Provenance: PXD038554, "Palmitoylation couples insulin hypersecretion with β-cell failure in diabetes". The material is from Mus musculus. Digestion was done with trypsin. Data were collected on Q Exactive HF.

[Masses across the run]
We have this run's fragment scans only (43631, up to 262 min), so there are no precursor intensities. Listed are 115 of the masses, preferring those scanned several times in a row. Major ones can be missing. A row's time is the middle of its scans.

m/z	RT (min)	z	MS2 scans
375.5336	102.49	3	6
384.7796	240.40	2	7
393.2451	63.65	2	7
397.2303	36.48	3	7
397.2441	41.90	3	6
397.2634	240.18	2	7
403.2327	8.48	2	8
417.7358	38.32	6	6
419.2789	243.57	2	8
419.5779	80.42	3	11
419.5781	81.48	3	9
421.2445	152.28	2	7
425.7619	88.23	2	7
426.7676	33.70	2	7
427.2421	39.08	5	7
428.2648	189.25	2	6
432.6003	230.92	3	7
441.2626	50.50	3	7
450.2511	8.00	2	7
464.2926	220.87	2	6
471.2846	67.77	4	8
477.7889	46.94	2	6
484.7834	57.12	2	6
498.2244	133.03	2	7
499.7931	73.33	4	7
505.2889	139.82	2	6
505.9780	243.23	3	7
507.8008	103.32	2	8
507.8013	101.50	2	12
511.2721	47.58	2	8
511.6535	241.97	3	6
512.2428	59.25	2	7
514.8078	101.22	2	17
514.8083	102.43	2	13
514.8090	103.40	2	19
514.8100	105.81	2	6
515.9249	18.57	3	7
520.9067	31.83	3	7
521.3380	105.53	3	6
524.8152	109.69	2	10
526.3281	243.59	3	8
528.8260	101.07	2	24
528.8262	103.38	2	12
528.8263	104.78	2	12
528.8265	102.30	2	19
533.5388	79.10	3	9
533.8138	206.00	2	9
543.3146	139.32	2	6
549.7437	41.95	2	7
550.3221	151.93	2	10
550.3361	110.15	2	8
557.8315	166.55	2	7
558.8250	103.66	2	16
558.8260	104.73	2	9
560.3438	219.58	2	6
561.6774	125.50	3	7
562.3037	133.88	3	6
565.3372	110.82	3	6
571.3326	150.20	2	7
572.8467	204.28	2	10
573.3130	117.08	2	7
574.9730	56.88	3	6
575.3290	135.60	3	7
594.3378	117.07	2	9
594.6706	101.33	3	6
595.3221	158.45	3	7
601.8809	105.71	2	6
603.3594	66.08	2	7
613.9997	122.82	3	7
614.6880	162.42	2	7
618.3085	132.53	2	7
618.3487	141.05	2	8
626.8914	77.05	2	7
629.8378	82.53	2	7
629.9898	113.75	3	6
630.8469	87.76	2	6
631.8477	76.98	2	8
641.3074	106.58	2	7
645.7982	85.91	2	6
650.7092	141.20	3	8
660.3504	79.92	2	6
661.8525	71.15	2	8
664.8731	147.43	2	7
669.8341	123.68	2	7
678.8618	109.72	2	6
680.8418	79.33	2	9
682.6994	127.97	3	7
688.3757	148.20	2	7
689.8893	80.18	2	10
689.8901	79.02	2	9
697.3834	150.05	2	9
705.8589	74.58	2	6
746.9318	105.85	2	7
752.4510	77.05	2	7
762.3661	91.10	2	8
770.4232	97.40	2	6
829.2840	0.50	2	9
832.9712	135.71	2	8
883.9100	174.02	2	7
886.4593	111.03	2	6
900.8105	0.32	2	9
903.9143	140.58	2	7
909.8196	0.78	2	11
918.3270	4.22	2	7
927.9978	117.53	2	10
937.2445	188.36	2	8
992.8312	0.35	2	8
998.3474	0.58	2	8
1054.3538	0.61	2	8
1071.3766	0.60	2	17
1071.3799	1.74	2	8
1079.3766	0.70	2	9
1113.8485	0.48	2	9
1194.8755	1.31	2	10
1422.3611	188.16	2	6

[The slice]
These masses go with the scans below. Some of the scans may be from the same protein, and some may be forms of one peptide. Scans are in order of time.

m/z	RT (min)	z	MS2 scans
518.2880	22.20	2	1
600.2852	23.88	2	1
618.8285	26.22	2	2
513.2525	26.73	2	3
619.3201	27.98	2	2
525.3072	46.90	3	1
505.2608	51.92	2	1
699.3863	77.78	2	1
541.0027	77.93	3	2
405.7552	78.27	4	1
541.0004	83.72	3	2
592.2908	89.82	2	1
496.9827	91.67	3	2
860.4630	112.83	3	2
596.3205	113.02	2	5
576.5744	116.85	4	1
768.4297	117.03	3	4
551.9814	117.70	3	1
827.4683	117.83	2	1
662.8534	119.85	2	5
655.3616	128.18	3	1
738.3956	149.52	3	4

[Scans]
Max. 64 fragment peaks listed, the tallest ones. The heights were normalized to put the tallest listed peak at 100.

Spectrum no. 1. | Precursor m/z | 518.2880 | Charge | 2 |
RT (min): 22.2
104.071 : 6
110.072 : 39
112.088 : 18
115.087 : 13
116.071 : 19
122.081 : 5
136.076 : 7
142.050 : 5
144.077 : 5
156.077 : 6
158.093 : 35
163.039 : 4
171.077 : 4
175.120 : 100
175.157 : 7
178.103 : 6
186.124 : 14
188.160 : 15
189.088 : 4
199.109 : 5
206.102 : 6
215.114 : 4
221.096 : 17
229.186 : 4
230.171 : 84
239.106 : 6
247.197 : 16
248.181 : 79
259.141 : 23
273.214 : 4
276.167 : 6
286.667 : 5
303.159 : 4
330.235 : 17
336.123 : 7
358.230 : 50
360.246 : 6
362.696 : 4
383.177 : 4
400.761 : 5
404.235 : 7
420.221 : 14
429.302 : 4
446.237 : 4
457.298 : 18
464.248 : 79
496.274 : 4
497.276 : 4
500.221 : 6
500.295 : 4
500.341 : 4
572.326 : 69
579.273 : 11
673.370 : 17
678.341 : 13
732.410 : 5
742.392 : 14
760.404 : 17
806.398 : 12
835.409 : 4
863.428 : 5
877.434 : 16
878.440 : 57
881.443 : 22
Sequences that fit:
1. [+229.1629]-QVDTSTR (0.99)
Ion assignments:
mz,ion
175.120,y1+
276.167,y2+
464.248,y4+
579.273,y5+
678.341,y6+
358.230,b1+
457.298,b2+
572.326,b3+
673.370,b4+
760.404,b5+
158.093,y1-NH3+
259.141,y2-NH3+
446.237,y4-H2O+
742.392,b5-H2O+
330.235,a1+
429.302,a2+
732.410,a5+
171.077,int. TS-H2O
189.088,int. TS
112.088,imm. R-NH3
230.171,whole tag

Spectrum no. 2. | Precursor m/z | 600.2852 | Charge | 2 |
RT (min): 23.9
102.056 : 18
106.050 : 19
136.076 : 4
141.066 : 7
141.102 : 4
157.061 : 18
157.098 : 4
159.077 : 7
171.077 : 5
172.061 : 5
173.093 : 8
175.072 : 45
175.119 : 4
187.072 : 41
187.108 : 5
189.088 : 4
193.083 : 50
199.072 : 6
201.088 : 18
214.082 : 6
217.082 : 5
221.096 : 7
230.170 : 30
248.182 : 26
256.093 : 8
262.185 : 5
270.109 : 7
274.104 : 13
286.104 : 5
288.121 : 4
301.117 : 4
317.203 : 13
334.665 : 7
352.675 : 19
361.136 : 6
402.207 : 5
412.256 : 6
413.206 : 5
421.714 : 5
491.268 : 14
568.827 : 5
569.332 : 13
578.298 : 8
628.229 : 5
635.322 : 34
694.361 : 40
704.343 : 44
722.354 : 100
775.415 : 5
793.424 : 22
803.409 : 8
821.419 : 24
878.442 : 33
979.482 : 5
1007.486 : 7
Sequences that fit:
1. [+229.1629]-SSSSGSVGESS (0.99)
Ion assignments:
mz,ion
106.050,y1+
193.083,y2+
317.203,b1+
491.268,b3+
578.298,b4+
635.322,b5+
722.354,b6+
821.419,b7+
878.442,b8+
1007.486,b9+
175.072,y2-H2O+
361.136,y4-H2O+
704.343,b6-H2O+
803.409,b7-H2O+
694.361,a6+
793.424,a7+
157.098,int. VG
159.077,int. GE-CO
187.072,int. GE
187.108,int. SV
189.088,int. ES-CO
199.072,int. ES-H2O
217.082,int. ES
256.093,int. GES-H2O
274.104,int. GES
102.056,imm. E
230.170,whole tag

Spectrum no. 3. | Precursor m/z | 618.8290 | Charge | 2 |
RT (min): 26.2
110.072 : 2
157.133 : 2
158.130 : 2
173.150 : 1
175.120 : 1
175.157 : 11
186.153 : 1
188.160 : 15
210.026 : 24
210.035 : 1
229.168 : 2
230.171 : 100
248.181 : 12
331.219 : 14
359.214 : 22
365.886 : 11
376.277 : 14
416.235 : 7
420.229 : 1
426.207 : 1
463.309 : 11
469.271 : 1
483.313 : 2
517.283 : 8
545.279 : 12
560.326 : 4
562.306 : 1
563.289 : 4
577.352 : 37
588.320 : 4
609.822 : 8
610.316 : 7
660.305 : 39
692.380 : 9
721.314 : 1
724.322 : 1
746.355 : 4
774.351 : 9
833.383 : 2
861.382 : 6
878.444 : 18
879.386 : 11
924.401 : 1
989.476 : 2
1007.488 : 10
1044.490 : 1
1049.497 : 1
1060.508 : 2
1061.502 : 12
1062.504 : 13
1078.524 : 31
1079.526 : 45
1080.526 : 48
Sequences that fit:
1. [+229.1629]-EGEDNSK[+229.1629] (0.99)
Ion assignments:
mz,ion
376.277,y1+
463.309,y2+
577.352,y3+
692.380,y4+
878.444,y6+
359.214,b1+
416.235,b2+
545.279,b3+
660.305,b4+
774.351,b5+
861.382,b6+
560.326,y3-NH3+
331.219,a1+
517.283,a3+
746.355,a5+
833.383,a6+
609.822,precursor-H2O++
610.316,precursor-NH3++
230.171,whole tag

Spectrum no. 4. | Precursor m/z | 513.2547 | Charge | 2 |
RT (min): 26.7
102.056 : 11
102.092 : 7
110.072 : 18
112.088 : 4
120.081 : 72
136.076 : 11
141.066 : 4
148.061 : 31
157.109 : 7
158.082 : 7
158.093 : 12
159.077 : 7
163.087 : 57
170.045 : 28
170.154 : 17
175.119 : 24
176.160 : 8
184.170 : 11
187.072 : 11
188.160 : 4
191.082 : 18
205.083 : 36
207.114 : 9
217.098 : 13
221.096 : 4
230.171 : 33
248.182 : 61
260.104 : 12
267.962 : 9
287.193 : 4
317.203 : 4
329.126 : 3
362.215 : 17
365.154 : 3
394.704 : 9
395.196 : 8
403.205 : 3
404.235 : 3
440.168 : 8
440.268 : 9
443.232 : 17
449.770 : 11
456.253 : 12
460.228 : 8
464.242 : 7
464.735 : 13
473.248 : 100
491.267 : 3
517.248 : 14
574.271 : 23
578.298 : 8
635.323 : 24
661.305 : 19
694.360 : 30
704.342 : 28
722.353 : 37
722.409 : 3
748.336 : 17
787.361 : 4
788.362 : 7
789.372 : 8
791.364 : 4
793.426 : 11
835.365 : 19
Compared with scan 2, this peptide measures about 174.06 Da lighter. The peaks in common include that scan's b1+, b3+, b4+, b5+ and b6+.
Sequences that fit:
1. [+229.1629]-SSSSGSVGE (0.99)
Ion assignments:
mz,ion
148.061,y1+
205.083,y2+
317.203,b1+
404.235,b2+
491.267,b3+
578.298,b4+
635.323,b5+
722.353,b6+
187.072,y2-H2O+
704.342,b6-H2O+
694.360,a6+
102.056,imm. E
230.171,whole tag

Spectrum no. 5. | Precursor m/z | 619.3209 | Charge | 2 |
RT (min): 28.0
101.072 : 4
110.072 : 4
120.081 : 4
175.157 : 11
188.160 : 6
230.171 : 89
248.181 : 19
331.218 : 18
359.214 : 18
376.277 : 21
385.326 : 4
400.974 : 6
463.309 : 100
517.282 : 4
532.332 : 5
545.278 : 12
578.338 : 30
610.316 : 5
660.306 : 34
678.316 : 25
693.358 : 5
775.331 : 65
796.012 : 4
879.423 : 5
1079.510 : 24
Against scan 3, this peptide measures about 0.98 Da heavier. Shared peaks include that scan's b1+, b3+, b4+, y1+ and y2+. Moved by the same mass: scan 3's b5+ to 775.331, y3+ to 578.338, y4+ to 693.358, y6+ to 879.423.
Sequences that fit:
1. [+229.1629]-EGEDN[+0.9840]SK[+229.1629] (0.99)
Ion assignments:
mz,ion
376.277,y1+
463.309,y2+
578.338,y3+
693.358,y4+
879.423,y6+
359.214,b1+
545.278,b3+
660.306,b4+
775.331,b5+
331.218,a1+
517.282,a3+
610.316,precursor-H2O++
230.171,whole tag

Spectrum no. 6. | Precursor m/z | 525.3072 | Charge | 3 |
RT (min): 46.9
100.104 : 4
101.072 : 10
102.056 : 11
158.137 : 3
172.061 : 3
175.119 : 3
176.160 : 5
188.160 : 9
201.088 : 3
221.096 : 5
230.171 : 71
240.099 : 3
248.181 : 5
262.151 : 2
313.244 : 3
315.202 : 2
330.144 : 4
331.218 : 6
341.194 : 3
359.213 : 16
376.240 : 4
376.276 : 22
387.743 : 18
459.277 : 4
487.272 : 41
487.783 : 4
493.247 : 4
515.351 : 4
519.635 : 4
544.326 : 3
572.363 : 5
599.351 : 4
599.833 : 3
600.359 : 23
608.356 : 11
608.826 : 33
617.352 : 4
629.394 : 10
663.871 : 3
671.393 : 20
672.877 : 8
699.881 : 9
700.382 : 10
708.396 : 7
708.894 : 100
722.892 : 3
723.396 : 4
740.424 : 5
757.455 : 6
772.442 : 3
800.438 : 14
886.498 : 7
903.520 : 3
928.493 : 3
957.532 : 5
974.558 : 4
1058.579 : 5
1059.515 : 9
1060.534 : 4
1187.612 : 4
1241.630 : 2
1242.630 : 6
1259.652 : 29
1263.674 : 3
Sequences that fit:
1. [+229.1629]-EQLAEQNRK[+229.1629] (0.99)
Ion assignments:
mz,ion
376.276,y1+
387.743,y4++
903.520,y5+
974.558,y6+
487.783,y6++
544.326,y7++
608.356,y8++
359.213,b1+
487.272,b2+
600.359,b3+
671.393,b4+
800.438,b5+
928.493,b6+
515.351,y2-NH3+
629.394,y3-NH3+
315.202,y3-NH3++
757.455,y4-NH3+
886.498,y5-NH3+
957.532,y6-NH3+
599.351,y8-H2O++
331.218,a1+
459.277,a2+
572.363,a3+
772.442,a5+
519.635,precursor-NH3+++
101.072,imm. Q
102.056,imm. E
230.171,whole tag

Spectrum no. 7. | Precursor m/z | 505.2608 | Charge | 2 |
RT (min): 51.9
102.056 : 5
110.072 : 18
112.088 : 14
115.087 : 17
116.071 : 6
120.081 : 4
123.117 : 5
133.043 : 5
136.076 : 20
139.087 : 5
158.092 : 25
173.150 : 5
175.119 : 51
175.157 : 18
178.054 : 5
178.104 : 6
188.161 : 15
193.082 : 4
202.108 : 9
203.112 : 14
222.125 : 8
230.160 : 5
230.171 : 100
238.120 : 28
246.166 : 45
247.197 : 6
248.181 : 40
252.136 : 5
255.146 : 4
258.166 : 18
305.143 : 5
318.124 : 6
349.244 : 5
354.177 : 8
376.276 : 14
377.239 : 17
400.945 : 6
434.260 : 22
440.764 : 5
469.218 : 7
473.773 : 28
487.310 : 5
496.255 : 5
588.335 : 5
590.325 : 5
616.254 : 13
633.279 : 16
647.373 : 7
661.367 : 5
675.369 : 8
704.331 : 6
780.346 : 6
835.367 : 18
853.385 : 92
Sequences that fit:
1. [+229.1629]-FGPGSC[+57.0215]R (0.70)
Ion assignments:
mz,ion
175.119,y1+
633.279,y6+
377.239,b1+
434.260,b2+
588.335,b4+
675.369,b5+
158.092,y1-NH3+
318.124,y2-NH3+
616.254,y6-NH3+
349.244,a1+
647.373,a5+
496.255,precursor-H2O++
112.088,imm. R-NH3
120.081,imm. F
133.043,imm. C(cam)
230.171,whole tag

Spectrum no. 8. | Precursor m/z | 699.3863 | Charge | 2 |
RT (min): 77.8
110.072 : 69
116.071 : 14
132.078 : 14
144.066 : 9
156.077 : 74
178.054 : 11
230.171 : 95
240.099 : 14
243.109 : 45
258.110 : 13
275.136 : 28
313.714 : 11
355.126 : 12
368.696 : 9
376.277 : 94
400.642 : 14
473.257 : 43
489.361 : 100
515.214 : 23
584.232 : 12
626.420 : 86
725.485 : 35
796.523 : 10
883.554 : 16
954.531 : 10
Sequences that fit:
1. [+42.0106]-TNQESAVHLK[+229.1629] (0.99)
From: Isoform 1 of Cytosolic 5'-nucleotidase 3A (Nt5c3a, Q9D020-1)
Ion assignments:
mz,ion
376.277,y1+
489.361,y2+
626.420,y3+
725.485,y4+
796.523,y5+
883.554,y6+
144.066,b1+
258.110,b2+
515.214,b4+
240.099,b2-H2O+
584.232,b5-H2O+
116.071,a1+
243.109,int. NQ
110.072,imm. H
230.171,whole tag

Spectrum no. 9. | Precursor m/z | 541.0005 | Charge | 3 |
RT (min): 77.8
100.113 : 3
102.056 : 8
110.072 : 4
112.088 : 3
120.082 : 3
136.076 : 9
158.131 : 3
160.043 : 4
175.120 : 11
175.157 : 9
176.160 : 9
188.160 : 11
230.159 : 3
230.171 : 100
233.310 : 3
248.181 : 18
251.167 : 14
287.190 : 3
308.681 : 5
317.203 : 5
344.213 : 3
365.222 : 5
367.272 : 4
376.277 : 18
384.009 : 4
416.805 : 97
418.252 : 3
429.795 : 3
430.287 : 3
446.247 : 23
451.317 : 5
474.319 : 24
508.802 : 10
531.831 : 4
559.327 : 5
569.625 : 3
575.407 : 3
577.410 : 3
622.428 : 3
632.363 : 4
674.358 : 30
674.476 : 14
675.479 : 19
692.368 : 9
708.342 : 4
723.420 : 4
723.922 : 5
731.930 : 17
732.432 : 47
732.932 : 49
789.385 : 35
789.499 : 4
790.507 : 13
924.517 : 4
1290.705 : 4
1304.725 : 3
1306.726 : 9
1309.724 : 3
Sequences that fit:
1. [+229.1629]-SEIDN[+0.9840]VK[+229.1629]K[+229.1629] (0.99)
Ion assignments:
mz,ion
376.277,y1+
367.272,y2++
416.805,y3++
474.319,y4++
531.831,y5++
317.203,b1+
446.247,b2+
559.327,b3+
674.358,b4+
789.385,b5+
418.252,a2+
102.056,imm. E
230.171,whole tag

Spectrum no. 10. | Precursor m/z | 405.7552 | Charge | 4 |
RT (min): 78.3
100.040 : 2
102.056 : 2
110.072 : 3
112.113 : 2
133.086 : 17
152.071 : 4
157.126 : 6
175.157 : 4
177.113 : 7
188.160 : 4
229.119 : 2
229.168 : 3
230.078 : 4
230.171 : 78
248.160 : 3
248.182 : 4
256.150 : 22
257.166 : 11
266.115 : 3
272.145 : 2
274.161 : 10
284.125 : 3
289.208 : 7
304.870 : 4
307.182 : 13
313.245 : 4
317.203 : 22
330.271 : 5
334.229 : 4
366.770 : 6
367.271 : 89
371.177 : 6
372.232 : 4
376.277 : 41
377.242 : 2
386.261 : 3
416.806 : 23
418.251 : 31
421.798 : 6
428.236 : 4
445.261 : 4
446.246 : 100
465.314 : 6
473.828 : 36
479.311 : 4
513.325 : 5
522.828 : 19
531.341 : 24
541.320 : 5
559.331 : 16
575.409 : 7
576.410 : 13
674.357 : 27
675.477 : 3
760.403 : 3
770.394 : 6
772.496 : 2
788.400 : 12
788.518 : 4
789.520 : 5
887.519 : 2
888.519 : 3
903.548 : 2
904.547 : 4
Compared with scan 9, this peptide measures about 0.99 Da lighter. Shared peaks include scan 9's b1+, b2+, b3+, b4+, y1+, y2++ and y3++. Moved by the same mass, divided by the ion's charge: scan 9's b5+ to 788.400, y4++ to 473.828, y5++ to 531.341.
Sequences that fit:
1. [+229.1629]-SEIDNVK[+229.1629]K[+229.1629] (0.99)
Ion assignments:
mz,ion
376.277,y1+
367.271,y2++
416.806,y3++
473.828,y4++
531.341,y5++
317.203,b1+
446.246,b2+
559.331,b3+
674.357,b4+
788.400,b5+
465.314,y4-NH3++
522.828,y5-NH3++
428.236,b2-H2O+
541.320,b3-H2O+
770.394,b5-H2O+
289.208,a1+
418.251,a2+
760.403,a5+
229.119,int. ID
230.078,int. DN
102.056,imm. E
230.171,whole tag

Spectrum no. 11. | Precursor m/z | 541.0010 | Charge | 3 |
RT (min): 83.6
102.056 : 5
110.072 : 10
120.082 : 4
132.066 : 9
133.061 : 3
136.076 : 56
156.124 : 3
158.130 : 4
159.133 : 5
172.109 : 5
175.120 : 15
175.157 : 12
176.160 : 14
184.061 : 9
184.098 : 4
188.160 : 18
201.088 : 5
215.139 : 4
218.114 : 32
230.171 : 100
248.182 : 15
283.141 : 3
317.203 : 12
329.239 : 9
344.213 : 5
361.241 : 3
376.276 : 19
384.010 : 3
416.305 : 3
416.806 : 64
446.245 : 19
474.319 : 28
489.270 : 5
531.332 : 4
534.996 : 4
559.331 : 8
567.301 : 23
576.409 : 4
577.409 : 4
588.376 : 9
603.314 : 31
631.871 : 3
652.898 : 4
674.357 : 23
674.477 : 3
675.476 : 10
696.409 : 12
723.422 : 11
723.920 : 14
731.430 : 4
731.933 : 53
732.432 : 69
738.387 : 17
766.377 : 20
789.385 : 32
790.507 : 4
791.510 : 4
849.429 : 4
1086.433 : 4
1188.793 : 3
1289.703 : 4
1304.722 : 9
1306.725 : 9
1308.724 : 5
Same precursor as scan 9, but 6 min later. The peaks in common include that scan's b1+, b2+, b3+, b4+, b5+, y1+, y3++ and y4++.
Sequences that fit:
1. [+229.1629]-SEIDN[+0.9840]VK[+229.1629]K[+229.1629] (0.99)
Ion assignments:
mz,ion
376.276,y1+
416.806,y3++
474.319,y4++
588.376,y6++
652.898,y7++
317.203,b1+
446.245,b2+
559.331,b3+
674.357,b4+
789.385,b5+
531.332,a3+
534.996,precursor-H2O+++
102.056,imm. E
230.171,whole tag

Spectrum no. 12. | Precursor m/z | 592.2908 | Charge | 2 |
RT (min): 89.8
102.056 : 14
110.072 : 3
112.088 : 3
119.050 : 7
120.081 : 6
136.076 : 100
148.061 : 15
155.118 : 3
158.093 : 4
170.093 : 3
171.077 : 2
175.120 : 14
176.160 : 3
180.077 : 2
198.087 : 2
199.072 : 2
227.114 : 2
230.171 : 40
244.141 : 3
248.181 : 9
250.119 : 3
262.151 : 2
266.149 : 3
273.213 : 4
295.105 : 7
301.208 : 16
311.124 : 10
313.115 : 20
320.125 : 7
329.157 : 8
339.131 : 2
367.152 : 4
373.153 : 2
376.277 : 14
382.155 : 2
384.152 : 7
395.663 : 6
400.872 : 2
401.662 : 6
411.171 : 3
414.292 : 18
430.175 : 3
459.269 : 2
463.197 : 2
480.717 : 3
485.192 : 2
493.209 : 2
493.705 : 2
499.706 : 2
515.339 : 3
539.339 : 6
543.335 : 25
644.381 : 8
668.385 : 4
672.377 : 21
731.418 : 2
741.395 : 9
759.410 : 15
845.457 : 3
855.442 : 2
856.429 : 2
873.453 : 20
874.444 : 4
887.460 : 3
Sequences that fit:
1. [+229.1629]-ALEESNYE (0.99)
Ion assignments:
mz,ion
148.061,y1+
311.124,y2+
301.208,b1+
414.292,b2+
543.335,b3+
672.377,b4+
759.410,b5+
873.453,b6+
741.395,b5-H2O+
855.442,b6-H2O+
856.429,b6-NH3+
273.213,a1+
515.339,a3+
644.381,a4+
731.418,a5+
845.457,a6+
102.056,imm. E
136.076,imm. Y
230.171,whole tag

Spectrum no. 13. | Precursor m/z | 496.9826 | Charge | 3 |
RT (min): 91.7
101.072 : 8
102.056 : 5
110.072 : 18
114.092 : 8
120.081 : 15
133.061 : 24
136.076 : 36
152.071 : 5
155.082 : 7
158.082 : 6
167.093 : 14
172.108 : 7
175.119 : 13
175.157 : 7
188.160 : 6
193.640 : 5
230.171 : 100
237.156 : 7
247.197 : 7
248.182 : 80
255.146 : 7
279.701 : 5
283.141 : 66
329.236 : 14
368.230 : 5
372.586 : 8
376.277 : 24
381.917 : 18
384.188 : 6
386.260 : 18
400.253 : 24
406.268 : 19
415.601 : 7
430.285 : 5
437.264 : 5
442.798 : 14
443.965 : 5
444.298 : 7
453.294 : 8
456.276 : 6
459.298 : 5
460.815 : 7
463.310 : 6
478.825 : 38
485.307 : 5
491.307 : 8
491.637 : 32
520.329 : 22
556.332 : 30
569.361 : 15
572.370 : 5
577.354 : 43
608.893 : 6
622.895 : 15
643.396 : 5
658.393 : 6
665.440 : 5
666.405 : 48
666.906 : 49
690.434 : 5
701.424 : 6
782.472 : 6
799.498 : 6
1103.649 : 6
Sequences that fit:
1. [+229.1629]-RSLVNLGGSK[+229.1629] (0.99)
Ion assignments:
mz,ion
376.277,y1+
463.310,y2+
520.329,y3+
577.354,y4+
690.434,y5+
193.640,b1++
237.156,b2++
799.498,b5+
400.253,b5++
485.307,b7++
456.276,b2-NH3+
569.361,b3-NH3+
782.472,b5-NH3+
491.307,precursor-NH3+++
230.171,whole tag

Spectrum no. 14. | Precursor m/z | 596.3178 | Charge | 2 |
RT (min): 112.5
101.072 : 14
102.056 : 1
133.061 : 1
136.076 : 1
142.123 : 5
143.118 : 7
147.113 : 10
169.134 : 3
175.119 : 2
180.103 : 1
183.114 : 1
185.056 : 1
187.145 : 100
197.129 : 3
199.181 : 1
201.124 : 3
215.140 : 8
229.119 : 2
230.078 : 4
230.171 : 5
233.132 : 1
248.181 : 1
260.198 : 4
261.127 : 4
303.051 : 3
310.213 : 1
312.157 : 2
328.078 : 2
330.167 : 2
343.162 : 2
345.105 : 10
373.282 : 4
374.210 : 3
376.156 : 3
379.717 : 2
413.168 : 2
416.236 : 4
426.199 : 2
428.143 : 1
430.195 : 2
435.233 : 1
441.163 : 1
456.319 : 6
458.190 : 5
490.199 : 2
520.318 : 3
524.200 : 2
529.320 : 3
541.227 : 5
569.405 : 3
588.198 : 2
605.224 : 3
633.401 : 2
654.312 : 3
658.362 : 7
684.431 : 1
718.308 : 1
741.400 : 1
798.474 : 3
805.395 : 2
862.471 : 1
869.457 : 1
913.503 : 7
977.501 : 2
Sequences that fit: no confident match

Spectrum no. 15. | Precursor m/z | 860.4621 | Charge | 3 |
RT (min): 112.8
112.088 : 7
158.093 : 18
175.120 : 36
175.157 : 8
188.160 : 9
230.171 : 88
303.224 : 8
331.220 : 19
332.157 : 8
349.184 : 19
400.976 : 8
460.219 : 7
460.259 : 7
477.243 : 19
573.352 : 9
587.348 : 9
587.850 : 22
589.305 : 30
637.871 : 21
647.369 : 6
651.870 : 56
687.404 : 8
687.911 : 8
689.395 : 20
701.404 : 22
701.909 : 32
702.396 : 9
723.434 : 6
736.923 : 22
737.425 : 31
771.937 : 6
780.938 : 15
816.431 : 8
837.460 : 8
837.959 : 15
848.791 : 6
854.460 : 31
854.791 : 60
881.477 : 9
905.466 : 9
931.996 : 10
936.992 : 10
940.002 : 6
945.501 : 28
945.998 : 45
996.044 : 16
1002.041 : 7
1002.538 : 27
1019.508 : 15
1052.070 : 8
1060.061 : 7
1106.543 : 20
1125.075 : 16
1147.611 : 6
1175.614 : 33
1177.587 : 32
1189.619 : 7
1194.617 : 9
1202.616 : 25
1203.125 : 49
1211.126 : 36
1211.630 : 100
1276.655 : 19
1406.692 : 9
Sequences that fit:
1. [+229.1629]-TEELNK[+229.1629]EVASNSELVQSSR isolated at M+1 (0.80)
Ion assignments:
mz,ion
175.120,y1+
349.184,y3+
477.243,y4+
689.395,y6+
905.466,y8+
1019.508,y9+
1106.543,y10+
1177.587,y11+
1276.655,y12+
1060.061,y17++
331.220,b1+
460.259,b2+
589.305,b3+
702.396,b4+
816.431,b5+
587.348,b6++
651.870,b7++
701.404,b8++
736.923,b9++
837.460,b11++
945.501,b13++
1002.041,b14++
158.093,y1-NH3+
332.157,y3-NH3+
460.219,y4-NH3+
771.937,b10-NH3++
936.992,b13-NH3++
303.224,a1+
854.460,precursor-NH3+++
112.088,imm. R-NH3
230.171,whole tag
587.850,b6++ 13C
701.909,b8++ 13C
737.425,b9++ 13C
837.959,b11++ 13C
854.791,precursor-NH3+++ 13C
945.998,b13++ 13C
1002.538,b14++ 13C

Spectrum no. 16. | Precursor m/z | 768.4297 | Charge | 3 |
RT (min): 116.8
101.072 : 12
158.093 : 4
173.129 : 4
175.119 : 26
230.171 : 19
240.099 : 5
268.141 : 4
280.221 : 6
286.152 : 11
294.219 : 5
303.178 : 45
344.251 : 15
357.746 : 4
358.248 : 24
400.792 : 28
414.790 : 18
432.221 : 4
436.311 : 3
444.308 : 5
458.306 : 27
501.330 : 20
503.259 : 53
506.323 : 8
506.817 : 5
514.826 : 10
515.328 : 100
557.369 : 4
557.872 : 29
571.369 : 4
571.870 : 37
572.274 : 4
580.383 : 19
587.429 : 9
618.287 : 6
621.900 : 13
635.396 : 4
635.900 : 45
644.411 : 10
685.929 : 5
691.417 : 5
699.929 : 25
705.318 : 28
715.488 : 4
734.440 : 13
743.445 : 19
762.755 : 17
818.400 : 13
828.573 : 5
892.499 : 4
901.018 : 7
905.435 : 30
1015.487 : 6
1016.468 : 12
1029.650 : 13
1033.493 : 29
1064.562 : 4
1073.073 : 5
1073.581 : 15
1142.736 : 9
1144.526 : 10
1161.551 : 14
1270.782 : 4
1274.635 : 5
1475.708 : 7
Sequences that fit:
1. [+229.1629]-K[+229.1629]QISNLQQSISDAEQR (0.99)
Ion assignments:
mz,ion
175.119,y1+
303.178,y2+
432.221,y3+
503.259,y4+
618.287,y5+
705.318,y6+
818.400,y7+
905.435,y8+
1033.493,y9+
1161.551,y10+
1274.635,y11+
1475.708,y13+
587.429,b1+
294.219,b1++
715.488,b2+
358.248,b2++
828.573,b3+
414.790,b3++
458.306,b4++
1029.650,b5+
515.328,b5++
1142.736,b6+
571.870,b6++
1270.782,b7+
635.900,b7++
699.929,b8++
743.445,b9++
901.018,b12++
158.093,y1-NH3+
286.152,y2-NH3+
1015.487,y9-H2O+
1016.468,y9-NH3+
1144.526,y10-NH3+
572.274,y10-H2O++
506.323,b5-H2O++
506.817,b5-NH3++
691.417,b8-NH3++
734.440,b9-H2O++
892.499,b12-NH3++
762.755,precursor-NH3+++
101.072,imm. Q
230.171,whole tag

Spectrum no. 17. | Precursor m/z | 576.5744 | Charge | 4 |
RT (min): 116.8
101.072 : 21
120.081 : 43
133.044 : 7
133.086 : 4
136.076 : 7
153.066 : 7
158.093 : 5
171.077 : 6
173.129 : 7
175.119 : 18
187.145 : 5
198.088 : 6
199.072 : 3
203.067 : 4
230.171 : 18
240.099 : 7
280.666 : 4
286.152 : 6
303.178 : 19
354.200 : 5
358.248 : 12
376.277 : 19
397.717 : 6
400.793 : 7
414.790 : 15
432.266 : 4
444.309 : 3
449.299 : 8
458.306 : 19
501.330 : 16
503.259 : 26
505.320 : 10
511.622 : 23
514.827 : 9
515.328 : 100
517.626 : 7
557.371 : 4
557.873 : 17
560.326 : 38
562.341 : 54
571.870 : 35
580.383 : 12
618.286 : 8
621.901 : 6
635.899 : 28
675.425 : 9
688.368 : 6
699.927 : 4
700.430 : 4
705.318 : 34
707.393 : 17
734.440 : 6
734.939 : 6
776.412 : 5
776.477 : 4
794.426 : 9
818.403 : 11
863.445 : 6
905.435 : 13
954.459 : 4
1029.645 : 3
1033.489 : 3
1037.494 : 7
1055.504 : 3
The same neutral mass as scan 16, in a different charge state and at about the same time. Shared peaks include scan 16's y1+, y2+, y4+, y5+, y6+, y7+, y8+ and y9+.
Sequences that fit:
1. [+229.1629]-K[+229.1629]QISNLQQSISDAEQR (0.99)
Ion assignments:
mz,ion
175.119,y1+
303.178,y2+
503.259,y4+
618.286,y5+
705.318,y6+
818.403,y7+
905.435,y8+
1033.489,y9+
358.248,b2++
414.790,b3++
458.306,b4++
1029.645,b5+
515.328,b5++
571.870,b6++
635.899,b7++
699.927,b8++
158.093,y1-NH3+
286.152,y2-NH3+
449.299,b4-H2O++
734.440,b9-H2O++
734.939,b9-NH3++
203.067,int. SD
101.072,imm. Q
230.171,whole tag
700.430,b8++ 13C
Another precursor seems to contribute: [+229.1629]-TTQFSC[+57.0215]TLGEK[+229.1629] (3+), giving y1+ 376.277, b2+ 432.266, y2+ 505.320, b3+ 560.326, y3+ 562.341, y4+ 675.425, b4+ 707.393, y5+ 776.477, b5+ 794.426, b6+ 954.459, b7+ 1055.504

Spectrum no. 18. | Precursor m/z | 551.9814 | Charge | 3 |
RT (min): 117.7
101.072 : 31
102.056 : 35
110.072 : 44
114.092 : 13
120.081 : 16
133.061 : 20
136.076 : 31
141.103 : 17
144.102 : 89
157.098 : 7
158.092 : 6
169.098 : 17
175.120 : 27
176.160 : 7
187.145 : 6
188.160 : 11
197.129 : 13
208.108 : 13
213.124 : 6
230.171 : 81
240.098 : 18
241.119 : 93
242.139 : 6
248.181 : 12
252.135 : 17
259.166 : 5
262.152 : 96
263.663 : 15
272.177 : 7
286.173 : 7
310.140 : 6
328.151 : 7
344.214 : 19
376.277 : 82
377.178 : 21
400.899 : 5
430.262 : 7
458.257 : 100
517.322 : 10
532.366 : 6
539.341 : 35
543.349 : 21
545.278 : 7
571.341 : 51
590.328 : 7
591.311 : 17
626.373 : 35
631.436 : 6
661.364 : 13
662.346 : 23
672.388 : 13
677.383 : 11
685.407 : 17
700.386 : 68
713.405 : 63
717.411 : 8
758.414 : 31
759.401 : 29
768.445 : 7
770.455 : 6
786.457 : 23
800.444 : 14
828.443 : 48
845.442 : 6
Sequences that fit:
1. [+229.1629]-NNIEQISSYK[+229.1629] (0.99)
Ion assignments:
mz,ion
376.277,y1+
539.341,y2+
626.373,y3+
713.405,y4+
344.214,b1+
458.257,b2+
571.341,b3+
700.386,b4+
828.443,b5+
590.328,y8-NH3++
430.262,a2+
543.349,a3+
672.388,a4+
800.444,a5+
101.072,imm. Q
102.056,imm. E
136.076,imm. Y
230.171,whole tag

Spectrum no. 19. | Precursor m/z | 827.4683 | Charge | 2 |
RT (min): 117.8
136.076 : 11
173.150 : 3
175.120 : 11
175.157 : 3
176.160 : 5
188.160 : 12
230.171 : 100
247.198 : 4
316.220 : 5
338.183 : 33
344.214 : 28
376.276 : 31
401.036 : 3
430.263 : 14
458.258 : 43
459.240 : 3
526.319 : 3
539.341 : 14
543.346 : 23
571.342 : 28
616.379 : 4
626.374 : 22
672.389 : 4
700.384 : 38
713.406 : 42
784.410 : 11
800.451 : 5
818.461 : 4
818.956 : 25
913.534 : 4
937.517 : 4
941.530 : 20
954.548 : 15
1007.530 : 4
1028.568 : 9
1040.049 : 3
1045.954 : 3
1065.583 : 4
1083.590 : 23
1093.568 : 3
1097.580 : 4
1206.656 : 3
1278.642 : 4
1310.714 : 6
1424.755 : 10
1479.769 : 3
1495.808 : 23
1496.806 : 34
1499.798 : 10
Same neutral mass as scan 18, in a different charge state and at about the same time. Recurring here: that scan's b1+, b2+, b3+, b4+, y1+, y2+, y3+ and y4+.
Sequences that fit:
1. [+229.1629]-NNIEQISSYK[+229.1629] (0.99)
Ion assignments:
mz,ion
376.276,y1+
539.341,y2+
626.374,y3+
713.406,y4+
954.548,y6+
1083.590,y7+
1310.714,y9+
344.214,b1+
458.258,b2+
571.342,b3+
700.384,b4+
941.530,b6+
1028.568,b7+
937.517,y6-NH3+
1065.583,y7-H2O+
1097.580,b8-H2O+
316.220,a1+
430.263,a2+
543.346,a3+
672.389,a4+
913.534,a6+
818.461,precursor-H2O++
818.956,precursor-NH3++
136.076,imm. Y
230.171,whole tag

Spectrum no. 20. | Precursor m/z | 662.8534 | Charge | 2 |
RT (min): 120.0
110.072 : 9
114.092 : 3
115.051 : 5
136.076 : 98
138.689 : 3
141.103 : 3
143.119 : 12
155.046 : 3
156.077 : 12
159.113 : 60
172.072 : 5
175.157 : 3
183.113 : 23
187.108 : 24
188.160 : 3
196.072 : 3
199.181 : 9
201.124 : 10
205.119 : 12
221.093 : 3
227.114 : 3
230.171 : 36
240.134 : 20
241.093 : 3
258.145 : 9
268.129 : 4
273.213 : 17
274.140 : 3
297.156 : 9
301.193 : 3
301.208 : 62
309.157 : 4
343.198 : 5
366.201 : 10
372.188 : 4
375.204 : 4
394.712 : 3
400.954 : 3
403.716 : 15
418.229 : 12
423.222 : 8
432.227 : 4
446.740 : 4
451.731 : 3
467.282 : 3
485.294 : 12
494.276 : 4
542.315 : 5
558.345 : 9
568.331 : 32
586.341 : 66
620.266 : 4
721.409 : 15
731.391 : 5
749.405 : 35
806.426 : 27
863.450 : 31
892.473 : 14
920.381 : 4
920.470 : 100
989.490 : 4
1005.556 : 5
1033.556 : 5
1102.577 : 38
Sequences that fit:
1. [+229.1629]-APSTYGGGLSVS (0.99)
Ion assignments:
mz,ion
205.119,y2+
301.208,b1+
485.294,b3+
586.341,b4+
749.405,b5+
806.426,b6+
863.450,b7+
920.470,b8+
1033.556,b9+
187.108,y2-H2O+
274.140,y3-H2O+
467.282,b3-H2O+
568.331,b4-H2O+
731.391,b5-H2O+
1102.577,b10-H2O+
273.213,a1+
558.345,a4+
721.409,a5+
892.473,a8+
1005.556,a9+
115.051,int. GG
172.072,int. GGG
183.113,int. LS-H2O
201.124,int. LS
221.093,int. YG
240.134,int. GLS-H2O
258.145,int. GLS
136.076,imm. Y
230.171,whole tag

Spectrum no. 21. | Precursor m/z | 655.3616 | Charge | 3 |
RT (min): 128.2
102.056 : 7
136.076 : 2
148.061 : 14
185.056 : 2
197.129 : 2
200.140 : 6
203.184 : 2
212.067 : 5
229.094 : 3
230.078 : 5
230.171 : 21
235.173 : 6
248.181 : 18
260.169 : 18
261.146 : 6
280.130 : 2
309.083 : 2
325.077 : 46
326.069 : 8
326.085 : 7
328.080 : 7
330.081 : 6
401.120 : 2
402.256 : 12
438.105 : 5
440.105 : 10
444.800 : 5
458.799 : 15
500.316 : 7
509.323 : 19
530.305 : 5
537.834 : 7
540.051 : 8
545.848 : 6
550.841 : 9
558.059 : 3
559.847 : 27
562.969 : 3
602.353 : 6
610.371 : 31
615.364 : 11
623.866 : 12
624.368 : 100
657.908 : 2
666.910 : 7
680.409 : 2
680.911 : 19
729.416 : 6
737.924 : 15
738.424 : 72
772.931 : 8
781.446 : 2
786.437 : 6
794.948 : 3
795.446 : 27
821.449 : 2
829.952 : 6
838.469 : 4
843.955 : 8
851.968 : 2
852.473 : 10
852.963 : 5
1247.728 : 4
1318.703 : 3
Sequences that fit:
1. [+229.1629]-SK[+229.1629]ELTTEIDNNIE (0.99)
Ion assignments:
mz,ion
148.061,y1+
261.146,y2+
402.256,b3++
458.799,b4++
509.323,b5++
559.847,b6++
1247.728,b7+
624.368,b7++
680.911,b8++
738.424,b9++
795.446,b10++
852.473,b11++
500.316,b5-H2O++
550.841,b6-H2O++
615.364,b7-H2O++
729.416,b9-H2O++
786.437,b10-H2O++
843.955,b11-NH3++
229.094,int. NN
230.078,int. DN
102.056,imm. E
230.171,whole tag

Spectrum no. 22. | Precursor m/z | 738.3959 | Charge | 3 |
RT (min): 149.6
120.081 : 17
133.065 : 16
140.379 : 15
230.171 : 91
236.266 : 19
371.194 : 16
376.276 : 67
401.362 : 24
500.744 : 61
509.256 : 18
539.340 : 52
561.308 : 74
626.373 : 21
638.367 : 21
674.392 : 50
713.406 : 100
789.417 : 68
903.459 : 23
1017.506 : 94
Against scan 18, the neutral mass is about 559.24 Da heavier. The peaks in common include that scan's y1+, y2+, y3+ and y4+. Shifted by that mass: scan 18's b1+ to 903.459 (b6+ here), b2+ to 1017.506 (b7+ here).
Sequences that fit:
1. [+229.1629]-TTEIDNNIEQISSYK[+229.1629] (0.99)
Ion assignments:
mz,ion
376.276,y1+
539.340,y2+
626.373,y3+
713.406,y4+
561.308,b3+
674.392,b4+
789.417,b5+
903.459,b6+
1017.506,b7+
371.194,int. IEQ
230.171,whole tag

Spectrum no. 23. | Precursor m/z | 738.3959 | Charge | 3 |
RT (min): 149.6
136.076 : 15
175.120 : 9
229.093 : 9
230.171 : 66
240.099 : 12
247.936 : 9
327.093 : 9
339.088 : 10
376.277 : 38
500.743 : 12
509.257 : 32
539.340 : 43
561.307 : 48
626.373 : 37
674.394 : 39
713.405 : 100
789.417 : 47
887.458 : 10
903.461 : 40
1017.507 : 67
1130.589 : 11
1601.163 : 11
The same precursor as scan 22 and at about the same time. The peaks in common include that scan's b4+, b5+, b6+, b7+, y1+, y2+, y3+ and y4+.
Sequences that fit:
1. [+229.1629]-TTEIDNNIEQISSYK[+229.1629] (0.99)
Ion assignments:
mz,ion
376.277,y1+
539.340,y2+
626.373,y3+
713.405,y4+
561.307,b3+
674.394,b4+
789.417,b5+
903.461,b6+
1017.507,b7+
1130.589,b8+
229.093,int. NN
136.076,imm. Y
230.171,whole tag

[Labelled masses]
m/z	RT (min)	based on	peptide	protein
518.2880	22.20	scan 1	[+229.1629]-QVDTSTR	-
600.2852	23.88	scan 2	[+229.1629]-SSSSGSVGESS	-
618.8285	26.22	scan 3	[+229.1629]-EGEDNSK[+229.1629]	-
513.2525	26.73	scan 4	[+229.1629]-SSSSGSVGE	-
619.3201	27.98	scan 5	[+229.1629]-EGEDN[+0.9840]SK[+229.1629]	-
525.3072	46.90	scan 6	[+229.1629]-EQLAEQNRK[+229.1629]	-
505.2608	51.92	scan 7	[+229.1629]-FGPGSC[+57.0215]R (uncertain)	-
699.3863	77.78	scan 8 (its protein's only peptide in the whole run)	[+42.0106]-TNQESAVHLK[+229.1629]	Nt5c3a (rests on one peptide)
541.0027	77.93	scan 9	[+229.1629]-SEIDN[+0.9840]VK[+229.1629]K[+229.1629]	-
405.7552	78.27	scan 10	[+229.1629]-SEIDNVK[+229.1629]K[+229.1629]	-
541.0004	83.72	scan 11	[+229.1629]-SEIDN[+0.9840]VK[+229.1629]K[+229.1629]	-
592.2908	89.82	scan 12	[+229.1629]-ALEESNYE	-
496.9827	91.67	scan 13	[+229.1629]-RSLVNLGGSK[+229.1629]	-
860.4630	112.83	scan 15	[+229.1629]-TEELNK[+229.1629]EVASNSELVQSSR isolated at M+1 (uncertain)	-
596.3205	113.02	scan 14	no label	-
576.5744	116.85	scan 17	[+229.1629]-K[+229.1629]QISNLQQSISDAEQR	-
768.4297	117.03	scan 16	[+229.1629]-K[+229.1629]QISNLQQSISDAEQR	-
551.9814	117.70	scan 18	[+229.1629]-NNIEQISSYK[+229.1629]	-
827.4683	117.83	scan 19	[+229.1629]-NNIEQISSYK[+229.1629]	-
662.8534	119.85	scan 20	[+229.1629]-APSTYGGGLSVS	-
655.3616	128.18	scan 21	[+229.1629]-SK[+229.1629]ELTTEIDNNIE	-
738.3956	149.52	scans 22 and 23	[+229.1629]-TTEIDNNIEQISSYK[+229.1629]	-